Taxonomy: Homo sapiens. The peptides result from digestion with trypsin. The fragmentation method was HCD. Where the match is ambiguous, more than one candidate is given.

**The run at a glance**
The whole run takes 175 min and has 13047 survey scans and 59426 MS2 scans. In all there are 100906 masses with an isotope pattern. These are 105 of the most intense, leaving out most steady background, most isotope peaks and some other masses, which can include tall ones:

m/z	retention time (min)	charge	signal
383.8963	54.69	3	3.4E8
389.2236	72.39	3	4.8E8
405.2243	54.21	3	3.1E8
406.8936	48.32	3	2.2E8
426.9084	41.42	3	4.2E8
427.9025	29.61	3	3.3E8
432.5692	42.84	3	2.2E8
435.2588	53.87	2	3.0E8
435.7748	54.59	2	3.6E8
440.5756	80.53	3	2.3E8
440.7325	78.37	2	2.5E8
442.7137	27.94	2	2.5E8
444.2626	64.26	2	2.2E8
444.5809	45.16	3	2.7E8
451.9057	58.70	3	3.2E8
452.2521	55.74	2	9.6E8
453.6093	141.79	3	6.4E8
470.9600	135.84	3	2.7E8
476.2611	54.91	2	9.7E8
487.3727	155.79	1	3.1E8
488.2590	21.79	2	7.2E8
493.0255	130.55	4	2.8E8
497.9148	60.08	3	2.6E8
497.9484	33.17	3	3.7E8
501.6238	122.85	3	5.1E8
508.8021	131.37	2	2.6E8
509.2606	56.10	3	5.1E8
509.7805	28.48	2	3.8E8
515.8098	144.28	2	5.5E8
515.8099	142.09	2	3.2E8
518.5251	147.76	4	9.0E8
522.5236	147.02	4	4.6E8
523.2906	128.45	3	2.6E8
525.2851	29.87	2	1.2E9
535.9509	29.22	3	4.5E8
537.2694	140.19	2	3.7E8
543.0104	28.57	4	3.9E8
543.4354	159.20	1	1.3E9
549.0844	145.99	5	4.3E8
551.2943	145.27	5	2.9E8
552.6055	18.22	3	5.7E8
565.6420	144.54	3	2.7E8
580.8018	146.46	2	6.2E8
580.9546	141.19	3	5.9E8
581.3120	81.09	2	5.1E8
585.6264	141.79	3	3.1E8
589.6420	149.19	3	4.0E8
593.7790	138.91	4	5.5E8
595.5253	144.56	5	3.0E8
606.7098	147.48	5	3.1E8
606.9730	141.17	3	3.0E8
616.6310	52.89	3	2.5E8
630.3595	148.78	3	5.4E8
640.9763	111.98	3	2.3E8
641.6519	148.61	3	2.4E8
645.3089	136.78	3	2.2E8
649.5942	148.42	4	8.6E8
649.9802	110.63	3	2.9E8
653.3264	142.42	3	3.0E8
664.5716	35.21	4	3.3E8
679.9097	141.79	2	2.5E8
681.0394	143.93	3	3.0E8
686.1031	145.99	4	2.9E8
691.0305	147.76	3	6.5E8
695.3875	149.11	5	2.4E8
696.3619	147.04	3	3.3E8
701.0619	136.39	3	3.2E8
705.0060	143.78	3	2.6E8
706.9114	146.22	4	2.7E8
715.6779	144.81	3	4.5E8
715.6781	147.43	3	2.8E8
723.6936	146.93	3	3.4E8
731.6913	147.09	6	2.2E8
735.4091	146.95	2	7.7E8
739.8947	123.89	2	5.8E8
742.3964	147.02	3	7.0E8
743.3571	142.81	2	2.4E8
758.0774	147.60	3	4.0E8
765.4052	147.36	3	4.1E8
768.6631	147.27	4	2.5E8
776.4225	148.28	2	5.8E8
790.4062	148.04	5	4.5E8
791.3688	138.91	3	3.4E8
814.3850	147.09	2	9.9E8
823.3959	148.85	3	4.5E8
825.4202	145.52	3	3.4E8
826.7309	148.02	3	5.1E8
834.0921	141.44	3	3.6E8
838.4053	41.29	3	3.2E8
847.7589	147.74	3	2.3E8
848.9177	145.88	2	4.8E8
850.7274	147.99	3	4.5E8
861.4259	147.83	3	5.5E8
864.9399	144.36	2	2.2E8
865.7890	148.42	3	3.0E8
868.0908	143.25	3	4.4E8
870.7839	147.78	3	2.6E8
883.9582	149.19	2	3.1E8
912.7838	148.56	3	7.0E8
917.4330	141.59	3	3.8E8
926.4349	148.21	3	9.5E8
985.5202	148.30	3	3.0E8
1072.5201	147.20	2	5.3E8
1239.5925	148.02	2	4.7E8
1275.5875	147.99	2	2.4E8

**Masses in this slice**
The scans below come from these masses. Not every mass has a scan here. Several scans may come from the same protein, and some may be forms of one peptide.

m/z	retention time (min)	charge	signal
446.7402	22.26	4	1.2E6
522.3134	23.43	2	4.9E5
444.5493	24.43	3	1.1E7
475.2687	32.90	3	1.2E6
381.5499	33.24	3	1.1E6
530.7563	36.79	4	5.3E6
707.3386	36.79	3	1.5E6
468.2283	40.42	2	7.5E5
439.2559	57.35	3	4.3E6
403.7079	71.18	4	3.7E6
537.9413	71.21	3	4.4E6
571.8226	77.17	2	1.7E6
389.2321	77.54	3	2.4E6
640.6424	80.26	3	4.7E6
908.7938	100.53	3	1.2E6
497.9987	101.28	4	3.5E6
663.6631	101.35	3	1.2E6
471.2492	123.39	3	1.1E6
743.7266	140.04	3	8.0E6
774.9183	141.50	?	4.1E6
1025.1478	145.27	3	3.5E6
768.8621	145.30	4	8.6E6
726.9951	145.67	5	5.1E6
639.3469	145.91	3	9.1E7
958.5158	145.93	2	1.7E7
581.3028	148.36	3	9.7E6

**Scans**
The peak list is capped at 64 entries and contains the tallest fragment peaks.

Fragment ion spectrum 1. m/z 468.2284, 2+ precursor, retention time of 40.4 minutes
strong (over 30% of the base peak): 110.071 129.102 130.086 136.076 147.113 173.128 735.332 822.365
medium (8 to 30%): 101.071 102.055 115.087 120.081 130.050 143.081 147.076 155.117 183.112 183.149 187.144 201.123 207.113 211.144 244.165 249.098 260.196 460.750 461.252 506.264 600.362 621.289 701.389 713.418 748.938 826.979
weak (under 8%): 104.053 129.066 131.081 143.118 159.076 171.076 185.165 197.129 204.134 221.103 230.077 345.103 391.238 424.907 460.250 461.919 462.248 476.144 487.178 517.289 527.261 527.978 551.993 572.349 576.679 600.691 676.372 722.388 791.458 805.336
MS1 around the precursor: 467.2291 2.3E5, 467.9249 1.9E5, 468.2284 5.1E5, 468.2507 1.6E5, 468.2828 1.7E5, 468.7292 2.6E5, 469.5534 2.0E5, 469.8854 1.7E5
First choice: LSNDDMLK
Estimated confidence: 0.99
Alternatives: -
Peak identities:
104.053  immonium M
129.102  y1-H2O
130.086  y1-NH3
147.113  y1
173.128  a2
183.112  b2-H2O
201.123  b2
260.196  y2
345.103  internal NDD
391.238  y3
476.144  internal NDDM
506.264  y4
621.289  y5
735.332  y6
805.336  y7-NH3
822.365  y7

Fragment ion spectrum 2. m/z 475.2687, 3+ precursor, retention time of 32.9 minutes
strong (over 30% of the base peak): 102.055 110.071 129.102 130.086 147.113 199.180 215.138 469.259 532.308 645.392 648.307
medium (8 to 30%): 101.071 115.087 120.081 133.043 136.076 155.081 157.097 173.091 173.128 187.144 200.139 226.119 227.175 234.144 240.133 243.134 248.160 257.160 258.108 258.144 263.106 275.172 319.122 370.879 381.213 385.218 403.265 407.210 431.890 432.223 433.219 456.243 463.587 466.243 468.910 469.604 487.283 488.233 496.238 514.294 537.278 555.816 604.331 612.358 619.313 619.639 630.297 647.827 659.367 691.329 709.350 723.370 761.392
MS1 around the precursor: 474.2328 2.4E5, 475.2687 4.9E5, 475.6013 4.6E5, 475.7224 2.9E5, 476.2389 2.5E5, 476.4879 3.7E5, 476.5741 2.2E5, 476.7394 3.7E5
First choice: EAIHSQLLEKQK
Estimated confidence: 0.99
Alternatives: -
Peak identities:
101.071  immonium Q
102.055  a1
110.071  immonium H
129.102  y1-H2O
130.086  y1-NH3
147.113  y1
173.091  a2
226.119  b4^2+
257.160  y2-H2O
258.144  y2-NH3
275.172  y2
370.879  y9^3+
403.265  y3
433.219  b4-H2O
466.243  internal IHSQ
487.283  y8^2+
514.294  y4-H2O
532.308  y4
555.816  y9^2+
612.358  y10^2+
645.392  y5
648.307  b6-H2O
761.392  b7-H2O

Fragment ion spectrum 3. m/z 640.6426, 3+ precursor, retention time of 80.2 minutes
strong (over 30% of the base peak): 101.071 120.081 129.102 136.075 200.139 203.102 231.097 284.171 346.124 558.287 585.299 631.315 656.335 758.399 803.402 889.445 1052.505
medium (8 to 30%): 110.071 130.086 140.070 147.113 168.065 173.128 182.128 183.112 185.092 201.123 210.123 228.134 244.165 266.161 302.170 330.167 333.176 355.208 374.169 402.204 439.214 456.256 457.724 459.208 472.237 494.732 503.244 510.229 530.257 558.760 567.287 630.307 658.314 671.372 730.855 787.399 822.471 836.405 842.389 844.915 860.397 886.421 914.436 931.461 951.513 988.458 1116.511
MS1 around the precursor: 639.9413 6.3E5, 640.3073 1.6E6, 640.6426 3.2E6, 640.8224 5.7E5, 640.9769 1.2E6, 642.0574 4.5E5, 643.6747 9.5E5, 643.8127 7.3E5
First choice: TEDLKN(deam)SAQQFAETAHK via the M+1 peak
Estimated confidence: 0.90
Alternatives: -
Peak identities:
101.071  immonium Q
110.071  immonium H
120.081  immonium F
129.102  y1-H2O
130.086  y1-NH3
147.113  y1
203.102  a2
231.097  b2
266.161  y2-H2O
284.171  y2
346.124  b3
355.208  y3
402.204  y7^2+
456.256  y4
457.724  y8-NH3^2+
459.208  b4
472.237  internal DLKN(deam)
494.732  b9^2+
558.760  b10^2+
567.287  y5-H2O
585.299  y5
656.335  y6
730.855  y13^2+
787.399  y14^2+
803.402  y7
836.405  y15-NH3^2+
842.389  b8-H2O
844.915  y15^2+
860.397  b8
914.436  y8-NH3
931.461  y8
988.458  b9
1116.511  b10

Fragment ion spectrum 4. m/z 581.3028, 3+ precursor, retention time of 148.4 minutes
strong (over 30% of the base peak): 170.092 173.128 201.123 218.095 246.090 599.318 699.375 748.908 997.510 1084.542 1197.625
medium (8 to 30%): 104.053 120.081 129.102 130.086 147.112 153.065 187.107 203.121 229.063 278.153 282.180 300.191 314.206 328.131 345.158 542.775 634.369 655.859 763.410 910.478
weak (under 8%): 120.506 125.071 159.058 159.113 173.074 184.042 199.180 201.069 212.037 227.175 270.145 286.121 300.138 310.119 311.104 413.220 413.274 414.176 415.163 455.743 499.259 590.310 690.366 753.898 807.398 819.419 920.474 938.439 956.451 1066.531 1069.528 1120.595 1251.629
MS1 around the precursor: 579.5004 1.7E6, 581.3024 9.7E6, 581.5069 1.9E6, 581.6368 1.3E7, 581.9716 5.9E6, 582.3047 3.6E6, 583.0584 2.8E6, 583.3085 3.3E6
First choice: NMVSILSSFESRLMK
Estimated confidence: 0.99
Alternatives: -
Peak identities:
104.053  immonium M
120.081  immonium F
129.102  y1-H2O
130.086  y1-NH3
147.112  y1
159.113  internal VS-CO
173.128  internal SI-CO
187.107  internal VS
199.180  internal IL-CO
201.123  internal SI
218.095  a2
227.175  internal IL
229.063  b2-NH3
246.090  b2
278.153  y2
282.180  internal VSI-H2O
300.191  internal VSI
314.206  internal SIL
328.131  b3-NH3
345.158  b3
413.274  internal VSIL
414.176  b4-H2O
415.163  b4-NH3
455.743  y7^2+
499.259  y8^2+
542.775  y9^2+
590.310  y10-H2O^2+
599.318  y10^2+
634.369  y5
655.859  y11^2+
690.366  y12-H2O^2+
699.375  y12^2+
748.908  y13^2+
763.410  y6
910.478  y7
997.510  y8
1066.531  y9-H2O
1084.542  y9
1197.625  y10

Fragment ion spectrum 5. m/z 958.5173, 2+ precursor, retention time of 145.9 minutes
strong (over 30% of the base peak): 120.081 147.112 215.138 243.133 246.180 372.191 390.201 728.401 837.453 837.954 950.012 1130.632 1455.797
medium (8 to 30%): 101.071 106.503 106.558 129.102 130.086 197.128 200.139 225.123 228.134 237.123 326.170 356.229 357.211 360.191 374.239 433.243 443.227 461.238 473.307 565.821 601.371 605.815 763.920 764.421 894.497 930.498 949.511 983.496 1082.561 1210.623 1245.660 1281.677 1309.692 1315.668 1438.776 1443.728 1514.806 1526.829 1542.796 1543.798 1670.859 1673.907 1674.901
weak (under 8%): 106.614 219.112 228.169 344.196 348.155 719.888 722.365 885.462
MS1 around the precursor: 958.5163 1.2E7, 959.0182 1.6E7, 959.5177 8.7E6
First choice: EIFAPLDERMLGAVQVK
Estimated confidence: 0.99
Alternatives: -
Peak identities:
101.071  immonium Q
120.081  immonium F
129.102  y1-H2O
130.086  y1-NH3
147.112  y1
200.139  internal VQ-CO
215.138  a2
219.112  internal FA
225.123  b2-H2O
228.134  internal VQ
228.169  y2-H2O
243.133  b2
246.180  y2
326.170  internal PLD
356.229  y3-H2O
357.211  y3-NH3
372.191  b3-H2O
374.239  y3
390.201  b3
433.243  a4
443.227  b4-H2O
461.238  b4
473.307  y4
565.821  y10^2+
601.371  y6
719.888  y13-NH3^2+
722.365  b13^2+
728.401  y13^2+
763.920  y14^2+
764.421  y14^2+ 13C
837.453  y15^2+
837.954  y15^2+ 13C
885.462  b16^2+
949.511  precursor-H2O^2+
950.012  precursor-NH3^2+
1130.632  y10
1245.660  y11
1315.668  b11
1438.776  y13-NH3
1443.728  b13
1455.797  y13
1514.806  a14
1526.829  y14
1542.796  b14
1543.798  b14 13C
1670.859  b15
1673.907  y15
1674.901  y15 13C

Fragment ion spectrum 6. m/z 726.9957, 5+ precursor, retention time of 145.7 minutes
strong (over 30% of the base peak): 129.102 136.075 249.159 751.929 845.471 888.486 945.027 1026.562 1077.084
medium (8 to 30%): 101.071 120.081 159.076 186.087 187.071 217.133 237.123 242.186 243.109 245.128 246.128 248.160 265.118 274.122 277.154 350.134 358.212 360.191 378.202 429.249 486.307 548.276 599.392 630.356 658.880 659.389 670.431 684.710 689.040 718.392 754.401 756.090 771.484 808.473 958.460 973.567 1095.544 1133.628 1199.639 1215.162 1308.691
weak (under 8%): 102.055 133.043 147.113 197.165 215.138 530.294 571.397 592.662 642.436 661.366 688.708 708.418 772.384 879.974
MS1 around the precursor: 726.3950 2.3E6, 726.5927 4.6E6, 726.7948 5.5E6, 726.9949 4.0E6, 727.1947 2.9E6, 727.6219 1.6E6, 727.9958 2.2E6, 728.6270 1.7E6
First choice: KIPFLATGGQGEYLTYIC(cam)LSVTNKKPTQASITK via the M+3 peak
Estimated confidence: 0.99
Alternatives: -
Peak identities:
101.071  immonium Q
102.055  immonium E
120.081  immonium F
129.102  y1-H2O
133.043  immonium C(cam)
136.075  immonium Y
147.113  y1
159.076  internal TG
186.087  internal GQ
187.071  internal GE
215.138  internal LT
217.133  internal PF-CO
237.123  internal TY-CO
242.186  b2
243.109  internal GGQ
245.128  internal PF
246.128  internal IC(cam)-CO
248.160  y2
249.159  internal YL-CO
265.118  internal TY
274.122  internal IC(cam)
277.154  internal YL
350.134  internal GEY
358.212  internal IPF
360.191  internal YLT-H2O
378.202  internal YLT
429.249  internal PFLA
486.307  b4
530.294  internal PFLAT
571.397  a5
592.662  y16^3+
599.392  b5
630.356  y17^3+
642.436  a6
658.880  y12^2+
670.431  b6
684.710  y18^3+
708.418  y13^2+
718.392  y19^3+
751.929  y14^2+
756.090  y20^3+
808.473  y15^2+
845.471  y8
879.974  y16-NH3^2+
888.486  y16^2+
945.027  y17^2+
973.567  y9
1026.562  y18^2+
1077.084  y19^2+
1133.628  y20^2+
1199.639  b12
1215.162  y21^2+

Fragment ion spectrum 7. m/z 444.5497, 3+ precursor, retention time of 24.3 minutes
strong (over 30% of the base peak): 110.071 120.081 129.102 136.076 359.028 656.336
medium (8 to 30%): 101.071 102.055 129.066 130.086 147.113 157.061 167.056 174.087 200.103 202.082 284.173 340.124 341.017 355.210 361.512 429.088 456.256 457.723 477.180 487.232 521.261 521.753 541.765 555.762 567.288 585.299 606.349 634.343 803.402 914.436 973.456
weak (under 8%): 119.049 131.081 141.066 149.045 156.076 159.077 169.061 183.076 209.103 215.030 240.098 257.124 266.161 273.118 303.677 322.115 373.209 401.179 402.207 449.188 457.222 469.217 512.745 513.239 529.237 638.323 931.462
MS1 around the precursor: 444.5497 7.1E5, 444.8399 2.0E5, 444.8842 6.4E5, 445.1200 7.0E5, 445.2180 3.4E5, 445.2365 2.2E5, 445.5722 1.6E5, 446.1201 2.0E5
First choice: NSAQQFAETAHK
Estimated confidence: 0.99
Alternatives: -
Peak identities:
101.071  immonium Q
102.055  immonium E
110.071  immonium H
120.081  immonium F
129.102  y1-H2O
130.086  y1-NH3
131.081  internal SA-CO
141.066  internal SA-H2O
147.113  y1
159.077  internal SA
174.087  a2
200.103  internal AQ
202.082  b2
209.103  internal AH
257.124  internal QQ
266.161  y2-H2O
273.118  b3
284.173  y2
355.210  y3
401.179  b4
402.207  y7^2+
456.256  y4
457.723  y8-NH3^2+
521.261  y9-H2O^2+
521.753  y9-NH3^2+
529.237  b5
567.288  y5-H2O
585.299  y5
638.323  y6-H2O
656.336  y6
803.402  y7
914.436  y8-NH3
931.462  y8

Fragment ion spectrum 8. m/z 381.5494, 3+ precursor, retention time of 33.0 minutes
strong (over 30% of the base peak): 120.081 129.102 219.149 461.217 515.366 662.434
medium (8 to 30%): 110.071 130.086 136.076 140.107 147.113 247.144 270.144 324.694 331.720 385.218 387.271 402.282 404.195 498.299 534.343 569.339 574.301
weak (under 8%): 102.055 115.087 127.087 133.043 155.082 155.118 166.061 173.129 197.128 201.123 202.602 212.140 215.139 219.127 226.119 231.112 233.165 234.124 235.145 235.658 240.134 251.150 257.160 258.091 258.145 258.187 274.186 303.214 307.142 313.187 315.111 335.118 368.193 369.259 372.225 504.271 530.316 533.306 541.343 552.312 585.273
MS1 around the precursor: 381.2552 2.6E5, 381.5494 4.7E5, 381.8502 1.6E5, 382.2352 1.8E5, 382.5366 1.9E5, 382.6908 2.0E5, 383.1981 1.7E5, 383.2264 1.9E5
First choice: KQQLAIGPC(cam)K
Estimated confidence: 0.99
Alternatives: -
Peak identities:
120.081  b2-H2O^2+
129.102  y1-H2O
130.086  y1-NH3
133.043  immonium C(cam)
147.113  y1
202.602  y3^2+
231.112  y4^2+
240.134  b2-NH3
257.160  b2
307.142  y2
313.187  internal QLA
315.111  internal GPC(cam)
368.193  b3-NH3
385.218  b3
404.195  y3
461.217  y4
498.299  b4
541.343  a5
552.312  b5-NH3
569.339  b5
574.301  y5

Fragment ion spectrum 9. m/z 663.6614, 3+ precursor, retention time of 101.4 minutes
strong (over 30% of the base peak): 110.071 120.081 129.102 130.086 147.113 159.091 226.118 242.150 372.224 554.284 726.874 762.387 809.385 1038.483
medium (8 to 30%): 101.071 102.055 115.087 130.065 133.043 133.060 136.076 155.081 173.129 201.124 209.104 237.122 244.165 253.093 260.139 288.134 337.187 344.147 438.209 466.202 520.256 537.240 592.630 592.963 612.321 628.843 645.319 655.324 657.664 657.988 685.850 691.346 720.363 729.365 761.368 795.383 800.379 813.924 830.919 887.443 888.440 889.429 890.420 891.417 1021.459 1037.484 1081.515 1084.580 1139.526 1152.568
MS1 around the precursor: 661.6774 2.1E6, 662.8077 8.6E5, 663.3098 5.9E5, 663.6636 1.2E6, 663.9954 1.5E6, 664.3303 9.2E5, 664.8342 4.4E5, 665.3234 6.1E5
First choice: GGVDHAAAFGRIAFSC(cam)PQK
Estimated confidence: 0.99
Alternatives: -
Peak identities:
101.071  immonium Q
110.071  immonium H
120.081  immonium F
129.102  y1-H2O
130.086  y1-NH3
133.043  immonium C(cam)
147.113  y1
209.104  internal HA
226.118  internal PQ
253.093  internal DH
372.224  y3
438.209  a5
466.202  b5
520.256  b11^2+
537.240  b6
612.321  b13^2+
657.664  precursor-H2O^3+
657.988  precursor-NH3^3+
685.850  b14^2+
691.346  y12^2+
720.363  b15-H2O^2+
726.874  y13^2+
729.365  b15^2+
762.387  y14^2+
800.379  b16-H2O^2+
809.385  b16^2+
830.919  y15^2+
888.440  y16^2+

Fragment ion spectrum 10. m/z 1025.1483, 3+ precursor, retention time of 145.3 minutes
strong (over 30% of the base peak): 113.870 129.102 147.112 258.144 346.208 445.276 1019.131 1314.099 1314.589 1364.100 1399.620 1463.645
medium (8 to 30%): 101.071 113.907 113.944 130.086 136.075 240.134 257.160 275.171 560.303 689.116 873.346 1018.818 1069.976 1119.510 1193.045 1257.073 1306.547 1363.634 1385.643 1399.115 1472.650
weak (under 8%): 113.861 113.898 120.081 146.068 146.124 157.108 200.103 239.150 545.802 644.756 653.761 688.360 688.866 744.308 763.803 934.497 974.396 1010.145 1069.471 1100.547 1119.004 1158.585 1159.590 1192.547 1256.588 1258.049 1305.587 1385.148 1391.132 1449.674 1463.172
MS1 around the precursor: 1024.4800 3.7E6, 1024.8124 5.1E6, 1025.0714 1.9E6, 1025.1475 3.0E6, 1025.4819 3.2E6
First choice: RC(cam)TYYETC(cam)ATYGLNVERVFQDVAQK via the M+2 peak
Estimated confidence: 0.85
Alternatives: RC(cam)TYYETC(cam)ATYGLN(deam)VERVFQDVAQK via the M+1 peak (0.15)
Peak identities for the leading candidate:
101.071  immonium Q
120.081  immonium F
129.102  y1-H2O
130.086  y1-NH3
136.075  immonium Y
147.112  y1
257.160  y2-H2O
258.144  y2-NH3
275.171  y2
346.208  y3
445.276  y4
545.802  y9^2+
560.303  y5
644.756  b10-H2O^2+
653.761  b10^2+
688.360  y6
744.308  b5
763.803  b12^2+
873.346  b6
934.497  y8
974.396  b7
1069.471  b17^2+
1069.976  b17^2+ 13C
1119.004  b18^2+
1119.510  b18^2+ 13C
1192.547  b19^2+
1193.045  b19^2+ 13C
1463.172  b24^2+

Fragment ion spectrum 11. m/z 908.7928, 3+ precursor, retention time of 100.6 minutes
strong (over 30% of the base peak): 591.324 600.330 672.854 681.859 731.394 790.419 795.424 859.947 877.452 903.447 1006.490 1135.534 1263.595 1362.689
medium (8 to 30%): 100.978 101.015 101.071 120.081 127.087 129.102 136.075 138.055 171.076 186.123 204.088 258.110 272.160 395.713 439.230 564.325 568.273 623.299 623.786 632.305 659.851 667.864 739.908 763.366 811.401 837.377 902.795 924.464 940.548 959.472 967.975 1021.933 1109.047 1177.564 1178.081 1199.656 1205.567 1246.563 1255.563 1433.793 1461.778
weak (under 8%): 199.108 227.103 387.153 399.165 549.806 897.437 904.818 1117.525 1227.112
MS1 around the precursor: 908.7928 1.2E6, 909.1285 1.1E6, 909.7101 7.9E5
First choice: SALVHRYLTGTYVQEESPEGGRFK
Estimated confidence: 0.99
Alternatives: -
Peak identities:
101.071  immonium Q
120.081  immonium F
129.102  y1-H2O
136.075  immonium Y
199.108  internal PE-CO
227.103  internal PE
258.110  internal QE
272.160  b3
387.153  internal QEE
395.713  y7^2+
439.230  y8^2+
549.806  b10^2+
564.325  y5
568.273  y10^2+
591.324  b11-H2O^2+
600.330  b11^2+
623.299  y11-H2O^2+
623.786  y11-NH3^2+
632.305  y11^2+
672.854  b12-H2O^2+
681.859  b12^2+
731.394  b13^2+
763.366  y13^2+
790.419  y7
795.424  b14^2+
859.947  b15^2+
877.452  y8
902.795  precursor-H2O^3+
924.464  b16^2+
959.472  b17-NH3^2+
967.975  b17^2+
1006.490  y9
1109.047  y19^2+
1117.525  y10-H2O
1135.534  y10
1177.564  y20^2+
1199.656  b11
1227.112  y21^2+
1246.563  y11-NH3
1263.595  y11
1362.689  precursor^2+
1433.793  a13
1461.778  b13

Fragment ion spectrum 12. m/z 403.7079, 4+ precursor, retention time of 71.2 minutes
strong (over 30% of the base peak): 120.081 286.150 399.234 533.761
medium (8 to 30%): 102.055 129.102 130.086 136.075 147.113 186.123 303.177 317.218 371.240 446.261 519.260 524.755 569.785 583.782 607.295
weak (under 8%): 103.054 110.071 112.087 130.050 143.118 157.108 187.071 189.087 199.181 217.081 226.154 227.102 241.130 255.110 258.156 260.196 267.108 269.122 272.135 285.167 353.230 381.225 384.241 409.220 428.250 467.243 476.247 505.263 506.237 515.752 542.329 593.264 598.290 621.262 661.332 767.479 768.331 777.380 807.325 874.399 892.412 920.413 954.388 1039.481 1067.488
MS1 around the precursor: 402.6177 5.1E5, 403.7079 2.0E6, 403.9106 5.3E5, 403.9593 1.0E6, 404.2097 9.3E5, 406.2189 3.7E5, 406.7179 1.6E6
First choice: REIFDRYGEEGLK
Estimated confidence: 0.99
Alternatives: -
Peak identities:
102.055  immonium E
112.087  immonium R-NH3
120.081  immonium F
129.102  y1-H2O
130.086  y1-NH3
136.075  immonium Y
147.113  y1
187.071  internal GE
258.156  a2
260.196  y2
269.122  b2-NH3
272.135  internal DR
286.150  b2
317.218  y3
371.240  a3
381.225  b3-H2O
399.234  b3
409.220  b6^2+
428.250  y4-H2O
446.261  y4
467.243  y8-H2O^2+
476.247  y8^2+
506.237  internal RYGE
519.260  b8^2+
524.755  y9-H2O^2+
533.761  y9^2+
583.782  b9^2+
598.290  y10-H2O^2+
607.295  y10^2+
661.332  b5
777.380  y7-H2O

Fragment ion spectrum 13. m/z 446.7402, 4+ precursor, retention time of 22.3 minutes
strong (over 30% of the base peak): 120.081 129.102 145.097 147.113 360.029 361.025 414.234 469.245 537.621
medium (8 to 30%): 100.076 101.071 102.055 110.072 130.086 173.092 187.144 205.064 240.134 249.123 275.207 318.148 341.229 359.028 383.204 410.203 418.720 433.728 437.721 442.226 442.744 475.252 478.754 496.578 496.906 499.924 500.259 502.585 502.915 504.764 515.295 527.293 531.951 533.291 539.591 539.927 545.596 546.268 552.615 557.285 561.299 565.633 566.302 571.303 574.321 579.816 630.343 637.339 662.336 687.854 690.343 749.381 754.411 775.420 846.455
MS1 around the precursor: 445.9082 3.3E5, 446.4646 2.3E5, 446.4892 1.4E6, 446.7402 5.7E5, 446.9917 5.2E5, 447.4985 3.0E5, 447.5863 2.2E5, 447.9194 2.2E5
First choice: ATLERTHQALEEEKK via the M+1 peak
Estimated confidence: 0.99
Alternatives: -
Peak identities:
101.071  immonium Q
102.055  immonium E
110.072  immonium H
129.102  y1-H2O
130.086  y1-NH3
145.097  a2
147.113  y1
173.092  b2
275.207  y2
442.226  internal QALE
469.245  b8^2+
478.754  y8-H2O^2+
499.924  y12^3+
500.259  y12^3+ 13C
504.764  b9^2+
533.291  y4
537.621  y13^3+
571.303  y14^3+
662.336  y5
690.343  b12^2+
749.381  y12^2+
775.420  y6
846.455  y7

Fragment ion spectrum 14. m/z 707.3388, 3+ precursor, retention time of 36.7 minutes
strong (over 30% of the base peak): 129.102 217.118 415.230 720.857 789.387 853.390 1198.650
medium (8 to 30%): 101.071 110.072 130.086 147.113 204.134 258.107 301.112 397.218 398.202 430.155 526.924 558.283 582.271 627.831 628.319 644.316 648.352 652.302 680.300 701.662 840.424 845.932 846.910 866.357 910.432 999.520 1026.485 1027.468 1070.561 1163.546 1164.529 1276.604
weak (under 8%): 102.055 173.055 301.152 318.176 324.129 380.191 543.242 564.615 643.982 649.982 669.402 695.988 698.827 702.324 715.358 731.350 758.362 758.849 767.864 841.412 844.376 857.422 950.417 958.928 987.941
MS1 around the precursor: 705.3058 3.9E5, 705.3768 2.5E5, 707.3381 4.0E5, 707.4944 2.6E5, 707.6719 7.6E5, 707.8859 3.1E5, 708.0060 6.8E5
First choice: GDQELHGEPTRIQEDPNGK
Estimated confidence: 0.99
Alternatives: -
Peak identities:
101.071  immonium Q
102.055  immonium E
110.072  immonium H
129.102  y1-H2O
130.086  y1-NH3
147.113  y1
173.055  b2
204.134  y2
258.107  internal QE
301.112  b3
301.152  y3-NH3
318.176  y3
324.129  internal HGE
380.191  internal ELH
397.218  y4-H2O
398.202  y4-NH3
415.230  y4
430.155  b4
543.242  b5
627.831  y11^2+
652.302  a6
680.300  b6
701.662  precursor-NH3^3+
720.857  y13^2+
731.350  b13^2+
789.387  y14^2+
844.376  b15-H2O^2+
845.932  y15^2+
853.390  b15^2+
866.357  b8
950.417  b17-NH3^2+
958.928  b17^2+

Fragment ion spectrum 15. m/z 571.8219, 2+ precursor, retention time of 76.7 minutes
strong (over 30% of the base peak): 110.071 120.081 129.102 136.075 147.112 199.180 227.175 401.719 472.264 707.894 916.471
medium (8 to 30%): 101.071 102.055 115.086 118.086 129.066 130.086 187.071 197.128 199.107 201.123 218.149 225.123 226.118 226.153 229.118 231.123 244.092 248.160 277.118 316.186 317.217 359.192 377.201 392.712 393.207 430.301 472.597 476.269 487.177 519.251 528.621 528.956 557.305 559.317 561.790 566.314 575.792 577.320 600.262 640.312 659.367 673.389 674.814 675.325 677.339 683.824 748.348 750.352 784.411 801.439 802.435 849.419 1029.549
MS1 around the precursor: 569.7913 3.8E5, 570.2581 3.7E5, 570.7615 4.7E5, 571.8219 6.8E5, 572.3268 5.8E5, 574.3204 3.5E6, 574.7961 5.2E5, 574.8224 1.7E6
First choice: LLDQNELVAK
Estimated confidence: 0.99
Alternatives: -
Peak identities:
101.071  immonium Q
102.055  immonium E
129.102  y1-H2O
130.086  y1-NH3
147.112  y1
199.180  a2
201.123  y2-NH3
218.149  y2
227.175  b2
317.217  y3
392.712  y7-NH3^2+
430.301  y4
487.177  internal DQNE
673.389  y6
784.411  y7-NH3
801.439  y7
916.471  y8
1029.549  y9

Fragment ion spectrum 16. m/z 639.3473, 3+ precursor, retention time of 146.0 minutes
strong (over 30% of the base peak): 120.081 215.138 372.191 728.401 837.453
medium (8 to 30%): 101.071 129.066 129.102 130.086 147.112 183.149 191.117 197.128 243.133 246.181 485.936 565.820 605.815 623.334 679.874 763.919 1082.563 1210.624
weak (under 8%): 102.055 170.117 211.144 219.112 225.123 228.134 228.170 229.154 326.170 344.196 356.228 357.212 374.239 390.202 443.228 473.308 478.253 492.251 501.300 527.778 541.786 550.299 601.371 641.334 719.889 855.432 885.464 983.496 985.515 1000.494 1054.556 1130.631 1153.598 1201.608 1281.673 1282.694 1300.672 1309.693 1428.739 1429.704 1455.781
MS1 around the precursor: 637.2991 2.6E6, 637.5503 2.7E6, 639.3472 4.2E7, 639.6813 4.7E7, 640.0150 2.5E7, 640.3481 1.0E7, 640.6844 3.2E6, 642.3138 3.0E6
The same neutral mass as scan 5, at another charge and at about the same time. Shared peaks include that scan's y3, y4, y6, y10, y10^2+, y13^2+, y14^2+ and y15^2+.
First choice: EIFAPLDERMLGAVQVK
Estimated confidence: 0.99
Alternatives: -
Peak identities:
101.071  immonium Q
102.055  a1
120.081  immonium F
129.066  internal GA
129.102  y1-H2O
130.086  y1-NH3
147.112  y1
183.149  internal PL-CO
191.117  internal FA-CO
211.144  internal PL
215.138  a2
219.112  internal FA
225.123  b2-H2O
228.134  internal VQ
228.170  y2-H2O
229.154  y2-NH3
243.133  b2
246.181  y2
326.170  internal PLD
356.228  y3-H2O
357.212  y3-NH3
372.191  b3-H2O
374.239  y3
390.202  b3
443.228  b4-H2O
473.308  y4
501.300  y9^2+
565.820  y10^2+
601.371  y6
623.334  y11^2+
679.874  y12^2+
719.889  y13-NH3^2+
728.401  y13^2+
763.919  y14^2+
837.453  y15^2+
885.464  b16^2+
1130.631  y10

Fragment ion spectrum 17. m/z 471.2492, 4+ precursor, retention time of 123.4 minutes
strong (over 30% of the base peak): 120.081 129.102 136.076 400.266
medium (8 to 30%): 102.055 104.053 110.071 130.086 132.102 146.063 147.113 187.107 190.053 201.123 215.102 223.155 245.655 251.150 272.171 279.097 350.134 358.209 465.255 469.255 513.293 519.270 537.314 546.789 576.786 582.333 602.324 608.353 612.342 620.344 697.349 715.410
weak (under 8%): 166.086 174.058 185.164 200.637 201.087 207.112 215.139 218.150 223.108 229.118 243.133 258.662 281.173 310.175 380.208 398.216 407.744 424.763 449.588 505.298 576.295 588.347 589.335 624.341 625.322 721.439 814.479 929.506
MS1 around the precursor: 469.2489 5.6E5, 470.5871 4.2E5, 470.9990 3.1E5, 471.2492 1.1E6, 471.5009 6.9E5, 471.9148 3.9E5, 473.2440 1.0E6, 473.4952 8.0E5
First choice: FKEIAEAYDVLSDPRK via the M+1 peak
Estimated confidence: 0.99
Alternatives: -
Peak identities:
102.055  immonium E
120.081  immonium F
129.102  y1-H2O
130.086  y1-NH3
136.076  immonium Y
147.113  y1
187.107  internal DV-CO
200.637  y3^2+
201.087  internal AE
201.123  internal LS
215.102  internal DV
215.139  internal EI-CO
243.133  internal EI
279.097  internal YD
350.134  internal AYD
358.209  y6^2+
400.266  y3
407.744  y7^2+
465.255  y8^2+
546.789  y9^2+
589.335  b5
602.324  y5
715.410  y6
814.479  y7
929.506  y8

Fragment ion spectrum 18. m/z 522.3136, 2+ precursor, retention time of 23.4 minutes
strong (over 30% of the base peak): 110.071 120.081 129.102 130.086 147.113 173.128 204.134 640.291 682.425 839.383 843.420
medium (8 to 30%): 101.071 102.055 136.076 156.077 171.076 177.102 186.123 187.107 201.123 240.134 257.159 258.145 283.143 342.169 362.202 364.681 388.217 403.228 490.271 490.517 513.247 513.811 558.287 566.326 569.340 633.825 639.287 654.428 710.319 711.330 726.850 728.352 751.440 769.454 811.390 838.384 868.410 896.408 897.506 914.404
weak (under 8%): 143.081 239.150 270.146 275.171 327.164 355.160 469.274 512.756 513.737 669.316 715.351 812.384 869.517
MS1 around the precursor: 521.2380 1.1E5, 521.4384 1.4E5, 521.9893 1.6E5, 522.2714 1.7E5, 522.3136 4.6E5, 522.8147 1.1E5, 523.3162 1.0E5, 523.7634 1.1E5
First choice: VREAIISQK
Estimated confidence: 0.99
Alternatives: -
Peak identities:
101.071  immonium Q
102.055  immonium E
129.102  y1-H2O
130.086  y1-NH3
147.113  y1
239.150  b2-NH3
257.159  y2-H2O
258.145  y2-NH3
275.171  y2
362.202  y3
569.340  b5
654.428  a6
682.425  b6
751.440  b7-H2O
769.454  b7
869.517  a8
897.506  b8

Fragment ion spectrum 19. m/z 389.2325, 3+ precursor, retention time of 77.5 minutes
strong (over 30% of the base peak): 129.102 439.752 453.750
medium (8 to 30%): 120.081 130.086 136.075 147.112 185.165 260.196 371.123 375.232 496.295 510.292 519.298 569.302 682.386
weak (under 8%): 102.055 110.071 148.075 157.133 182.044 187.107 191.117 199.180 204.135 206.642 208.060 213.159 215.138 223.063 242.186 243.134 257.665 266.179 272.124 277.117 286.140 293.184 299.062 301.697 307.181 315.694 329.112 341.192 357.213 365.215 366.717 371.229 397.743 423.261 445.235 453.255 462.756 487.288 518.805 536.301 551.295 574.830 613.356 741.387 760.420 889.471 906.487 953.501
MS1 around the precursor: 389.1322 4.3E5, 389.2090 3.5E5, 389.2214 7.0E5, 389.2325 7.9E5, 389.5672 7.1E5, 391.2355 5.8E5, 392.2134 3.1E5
First choice: VRRFAFELK
Estimated confidence: 0.98
Alternatives: -
Peak identities:
102.055  immonium E
120.081  b2-NH3^2+
129.102  y1-H2O
130.086  y1-NH3
147.112  y1
206.642  b3^2+
215.138  internal EL-CO
242.186  y2-H2O
243.134  internal EL
260.196  y2
277.117  internal FE
307.181  b5-NH3^2+
315.694  b5^2+
371.229  y3-H2O
445.235  b7-NH3^2+
453.750  b7^2+
510.292  b8^2+
536.301  y4
613.356  b5-NH3
760.420  b6-NH3
889.471  b7-NH3
906.487  b7
Further peaks fit a co-eluting peptide: VLGDVIEVHGK, 3+, precursor 389.22. Ions: y2 204.135, b2 213.159, y3 341.192, y5 569.302, y6 682.386, y9 953.501

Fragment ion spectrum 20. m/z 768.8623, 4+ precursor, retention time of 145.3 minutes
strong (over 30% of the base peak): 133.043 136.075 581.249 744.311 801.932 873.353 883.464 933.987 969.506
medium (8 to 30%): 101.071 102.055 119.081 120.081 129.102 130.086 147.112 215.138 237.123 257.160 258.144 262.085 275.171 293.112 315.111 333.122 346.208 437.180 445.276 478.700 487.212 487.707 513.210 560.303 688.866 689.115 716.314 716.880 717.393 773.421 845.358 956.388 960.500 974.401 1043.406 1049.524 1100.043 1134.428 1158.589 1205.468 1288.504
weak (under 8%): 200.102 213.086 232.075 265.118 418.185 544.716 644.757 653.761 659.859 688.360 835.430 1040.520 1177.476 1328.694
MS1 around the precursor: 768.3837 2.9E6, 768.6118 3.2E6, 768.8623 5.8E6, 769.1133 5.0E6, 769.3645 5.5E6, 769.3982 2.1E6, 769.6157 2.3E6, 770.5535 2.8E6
First choice: RC(cam)TYYETC(cam)ATYGLNVERVFQDVAQK via the M+1 peak
Estimated confidence: 0.99
Alternatives: -
Peak identities:
101.071  immonium Q
102.055  immonium E
120.081  immonium F
129.102  y1-H2O
130.086  y1-NH3
133.043  immonium C(cam)
136.075  immonium Y
147.112  y1
200.102  internal AQ
232.075  internal C(cam)A
237.123  internal TY-CO
257.160  y2-H2O
258.144  y2-NH3
262.085  internal C(cam)T
265.118  internal TY
275.171  y2
293.112  internal YE
315.111  internal TC(cam)A-H2O
333.122  internal TC(cam)A
346.208  y3
418.185  b3
437.180  b6^2+
445.276  y4
478.700  b7-H2O^2+
487.707  b7^2+
560.303  y5
581.249  b4
644.757  b10-H2O^2+
653.761  b10^2+
659.859  y11^2+
688.360  y6
716.314  a5
716.880  y12^2+
744.311  b5
773.421  y13^2+
801.932  y14^2+
835.430  y7
845.358  a6
873.353  b6
883.464  y15^2+
933.987  y16^2+
956.388  b7-H2O
960.500  y17-H2O^2+
969.506  y17^2+
974.401  b7
1040.520  y18-H2O^2+
1049.524  y18^2+
1100.043  y19^2+
1134.428  b8
1177.476  a9
1205.468  b9
1288.504  b10-H2O

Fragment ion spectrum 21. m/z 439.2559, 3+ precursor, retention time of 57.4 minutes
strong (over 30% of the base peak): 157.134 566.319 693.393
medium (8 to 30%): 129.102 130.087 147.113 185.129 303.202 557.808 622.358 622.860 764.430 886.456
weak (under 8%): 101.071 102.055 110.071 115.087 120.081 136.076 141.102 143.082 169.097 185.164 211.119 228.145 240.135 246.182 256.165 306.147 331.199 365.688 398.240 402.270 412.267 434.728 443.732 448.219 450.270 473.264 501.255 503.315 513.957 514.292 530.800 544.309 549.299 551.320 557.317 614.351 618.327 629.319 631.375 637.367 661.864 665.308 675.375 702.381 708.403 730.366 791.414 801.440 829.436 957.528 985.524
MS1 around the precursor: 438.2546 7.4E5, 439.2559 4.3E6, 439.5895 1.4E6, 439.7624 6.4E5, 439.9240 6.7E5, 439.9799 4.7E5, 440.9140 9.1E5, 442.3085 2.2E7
First choice: AIARIC(cam)QTVGVK
Estimated confidence: 0.99
Alternatives: -
Peak identities:
101.071  immonium Q
129.102  y1-H2O
130.087  y1-NH3
147.113  y1
157.134  a2
185.129  b2
228.145  internal AR
246.182  y2
256.165  b3
303.202  y3
402.270  y4
412.267  b4
503.315  y5
530.800  y9^2+
557.317  y10-H2O^2+
557.808  y10-NH3^2+
566.319  y10^2+
614.351  y6-NH3
622.860  y11^2+
631.375  y6
791.414  y7

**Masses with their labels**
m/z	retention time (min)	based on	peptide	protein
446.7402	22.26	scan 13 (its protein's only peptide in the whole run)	ATLERTHQALEEEKK via the M+1 peak	GUCY1A2 (rests on one peptide)
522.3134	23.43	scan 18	VREAIISQK	PDE2A
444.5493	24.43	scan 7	NSAQQFAETAHK	STXBP6
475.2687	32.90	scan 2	EAIHSQLLEKQK	PFDN1
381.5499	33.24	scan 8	KQQLAIGPC(cam)K	AGAP3
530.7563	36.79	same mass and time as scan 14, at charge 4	GDQELHGEPTRIQEDPNGK	CADM3
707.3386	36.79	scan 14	GDQELHGEPTRIQEDPNGK	CADM3
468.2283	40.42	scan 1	LSNDDMLK	DOCK9
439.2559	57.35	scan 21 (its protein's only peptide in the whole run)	AIARIC(cam)QTVGVK	TBCD (rests on one peptide)
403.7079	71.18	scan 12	REIFDRYGEEGLK	DNAJB1
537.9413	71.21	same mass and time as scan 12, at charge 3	REIFDRYGEEGLK	DNAJB1
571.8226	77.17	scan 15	LLDQNELVAK	PDE2A
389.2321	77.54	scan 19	VRRFAFELK	DOCK9
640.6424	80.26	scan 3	TEDLKN(deam)SAQQFAETAHK via the M+1 peak	STXBP6
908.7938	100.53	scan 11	SALVHRYLTGTYVQEESPEGGRFK	AGAP3 (or a close relative)
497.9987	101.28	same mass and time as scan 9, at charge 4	GGVDHAAAFGRIAFSC(cam)PQK	GLOD4
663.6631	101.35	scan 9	GGVDHAAAFGRIAFSC(cam)PQK	GLOD4
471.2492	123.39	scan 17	FKEIAEAYDVLSDPRK via the M+1 peak	DNAJB1
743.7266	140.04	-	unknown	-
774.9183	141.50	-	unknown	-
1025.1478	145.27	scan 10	RC(cam)TYYETC(cam)ATYGLNVERVFQDVAQK via the M+2 peak	AGAP3 (or a close relative)
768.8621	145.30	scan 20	RC(cam)TYYETC(cam)ATYGLNVERVFQDVAQK via the M+1 peak	AGAP3 (or a close relative)
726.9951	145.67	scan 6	KIPFLATGGQGEYLTYIC(cam)LSVTNKKPTQASITK via the M+3 peak	STXBP6
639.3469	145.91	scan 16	EIFAPLDERMLGAVQVK	STXBP6
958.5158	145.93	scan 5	EIFAPLDERMLGAVQVK	STXBP6
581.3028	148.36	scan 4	NMVSILSSFESRLMK	EXOC7

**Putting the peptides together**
- Scans 1 and 19: 2 peptides of Dedicator of cytokinesis protein 9 (DOCK9, Q9BZ29). These scans cover residues 244-252 and 557-564 of its 2069 residues.
- Scans 3, 5, 6, 7 and 16: 4 peptides of Syntaxin-binding protein 6 (STXBP6, Q8NFX7). These scans cover residues 10-26, 32-64 and 187-203 of its 210 residues.
- Scans 8, 10, 11 and 20: 3 peptides of Arf-GAP with GTPase, ANK repeat and PH domain-containing protein 3 (AGAP3, Q96P47). These scans cover residues 105-128, 224-248 and 255-264 of its 875 residues. 2 of the peptides could also come from a close relative.
- Scans 12 and 17: 2 peptides of DnaJ homolog subfamily B member 1 (DNAJB1, P25685). These scans cover residues 45-73 of its 340 residues.
- Scans 15 and 18: 2 peptides of cGMP-dependent 3',5'-cyclic phosphodiesterase (PDE2A, O00408). These scans cover residues 107-115 and 434-443 of its 941 residues.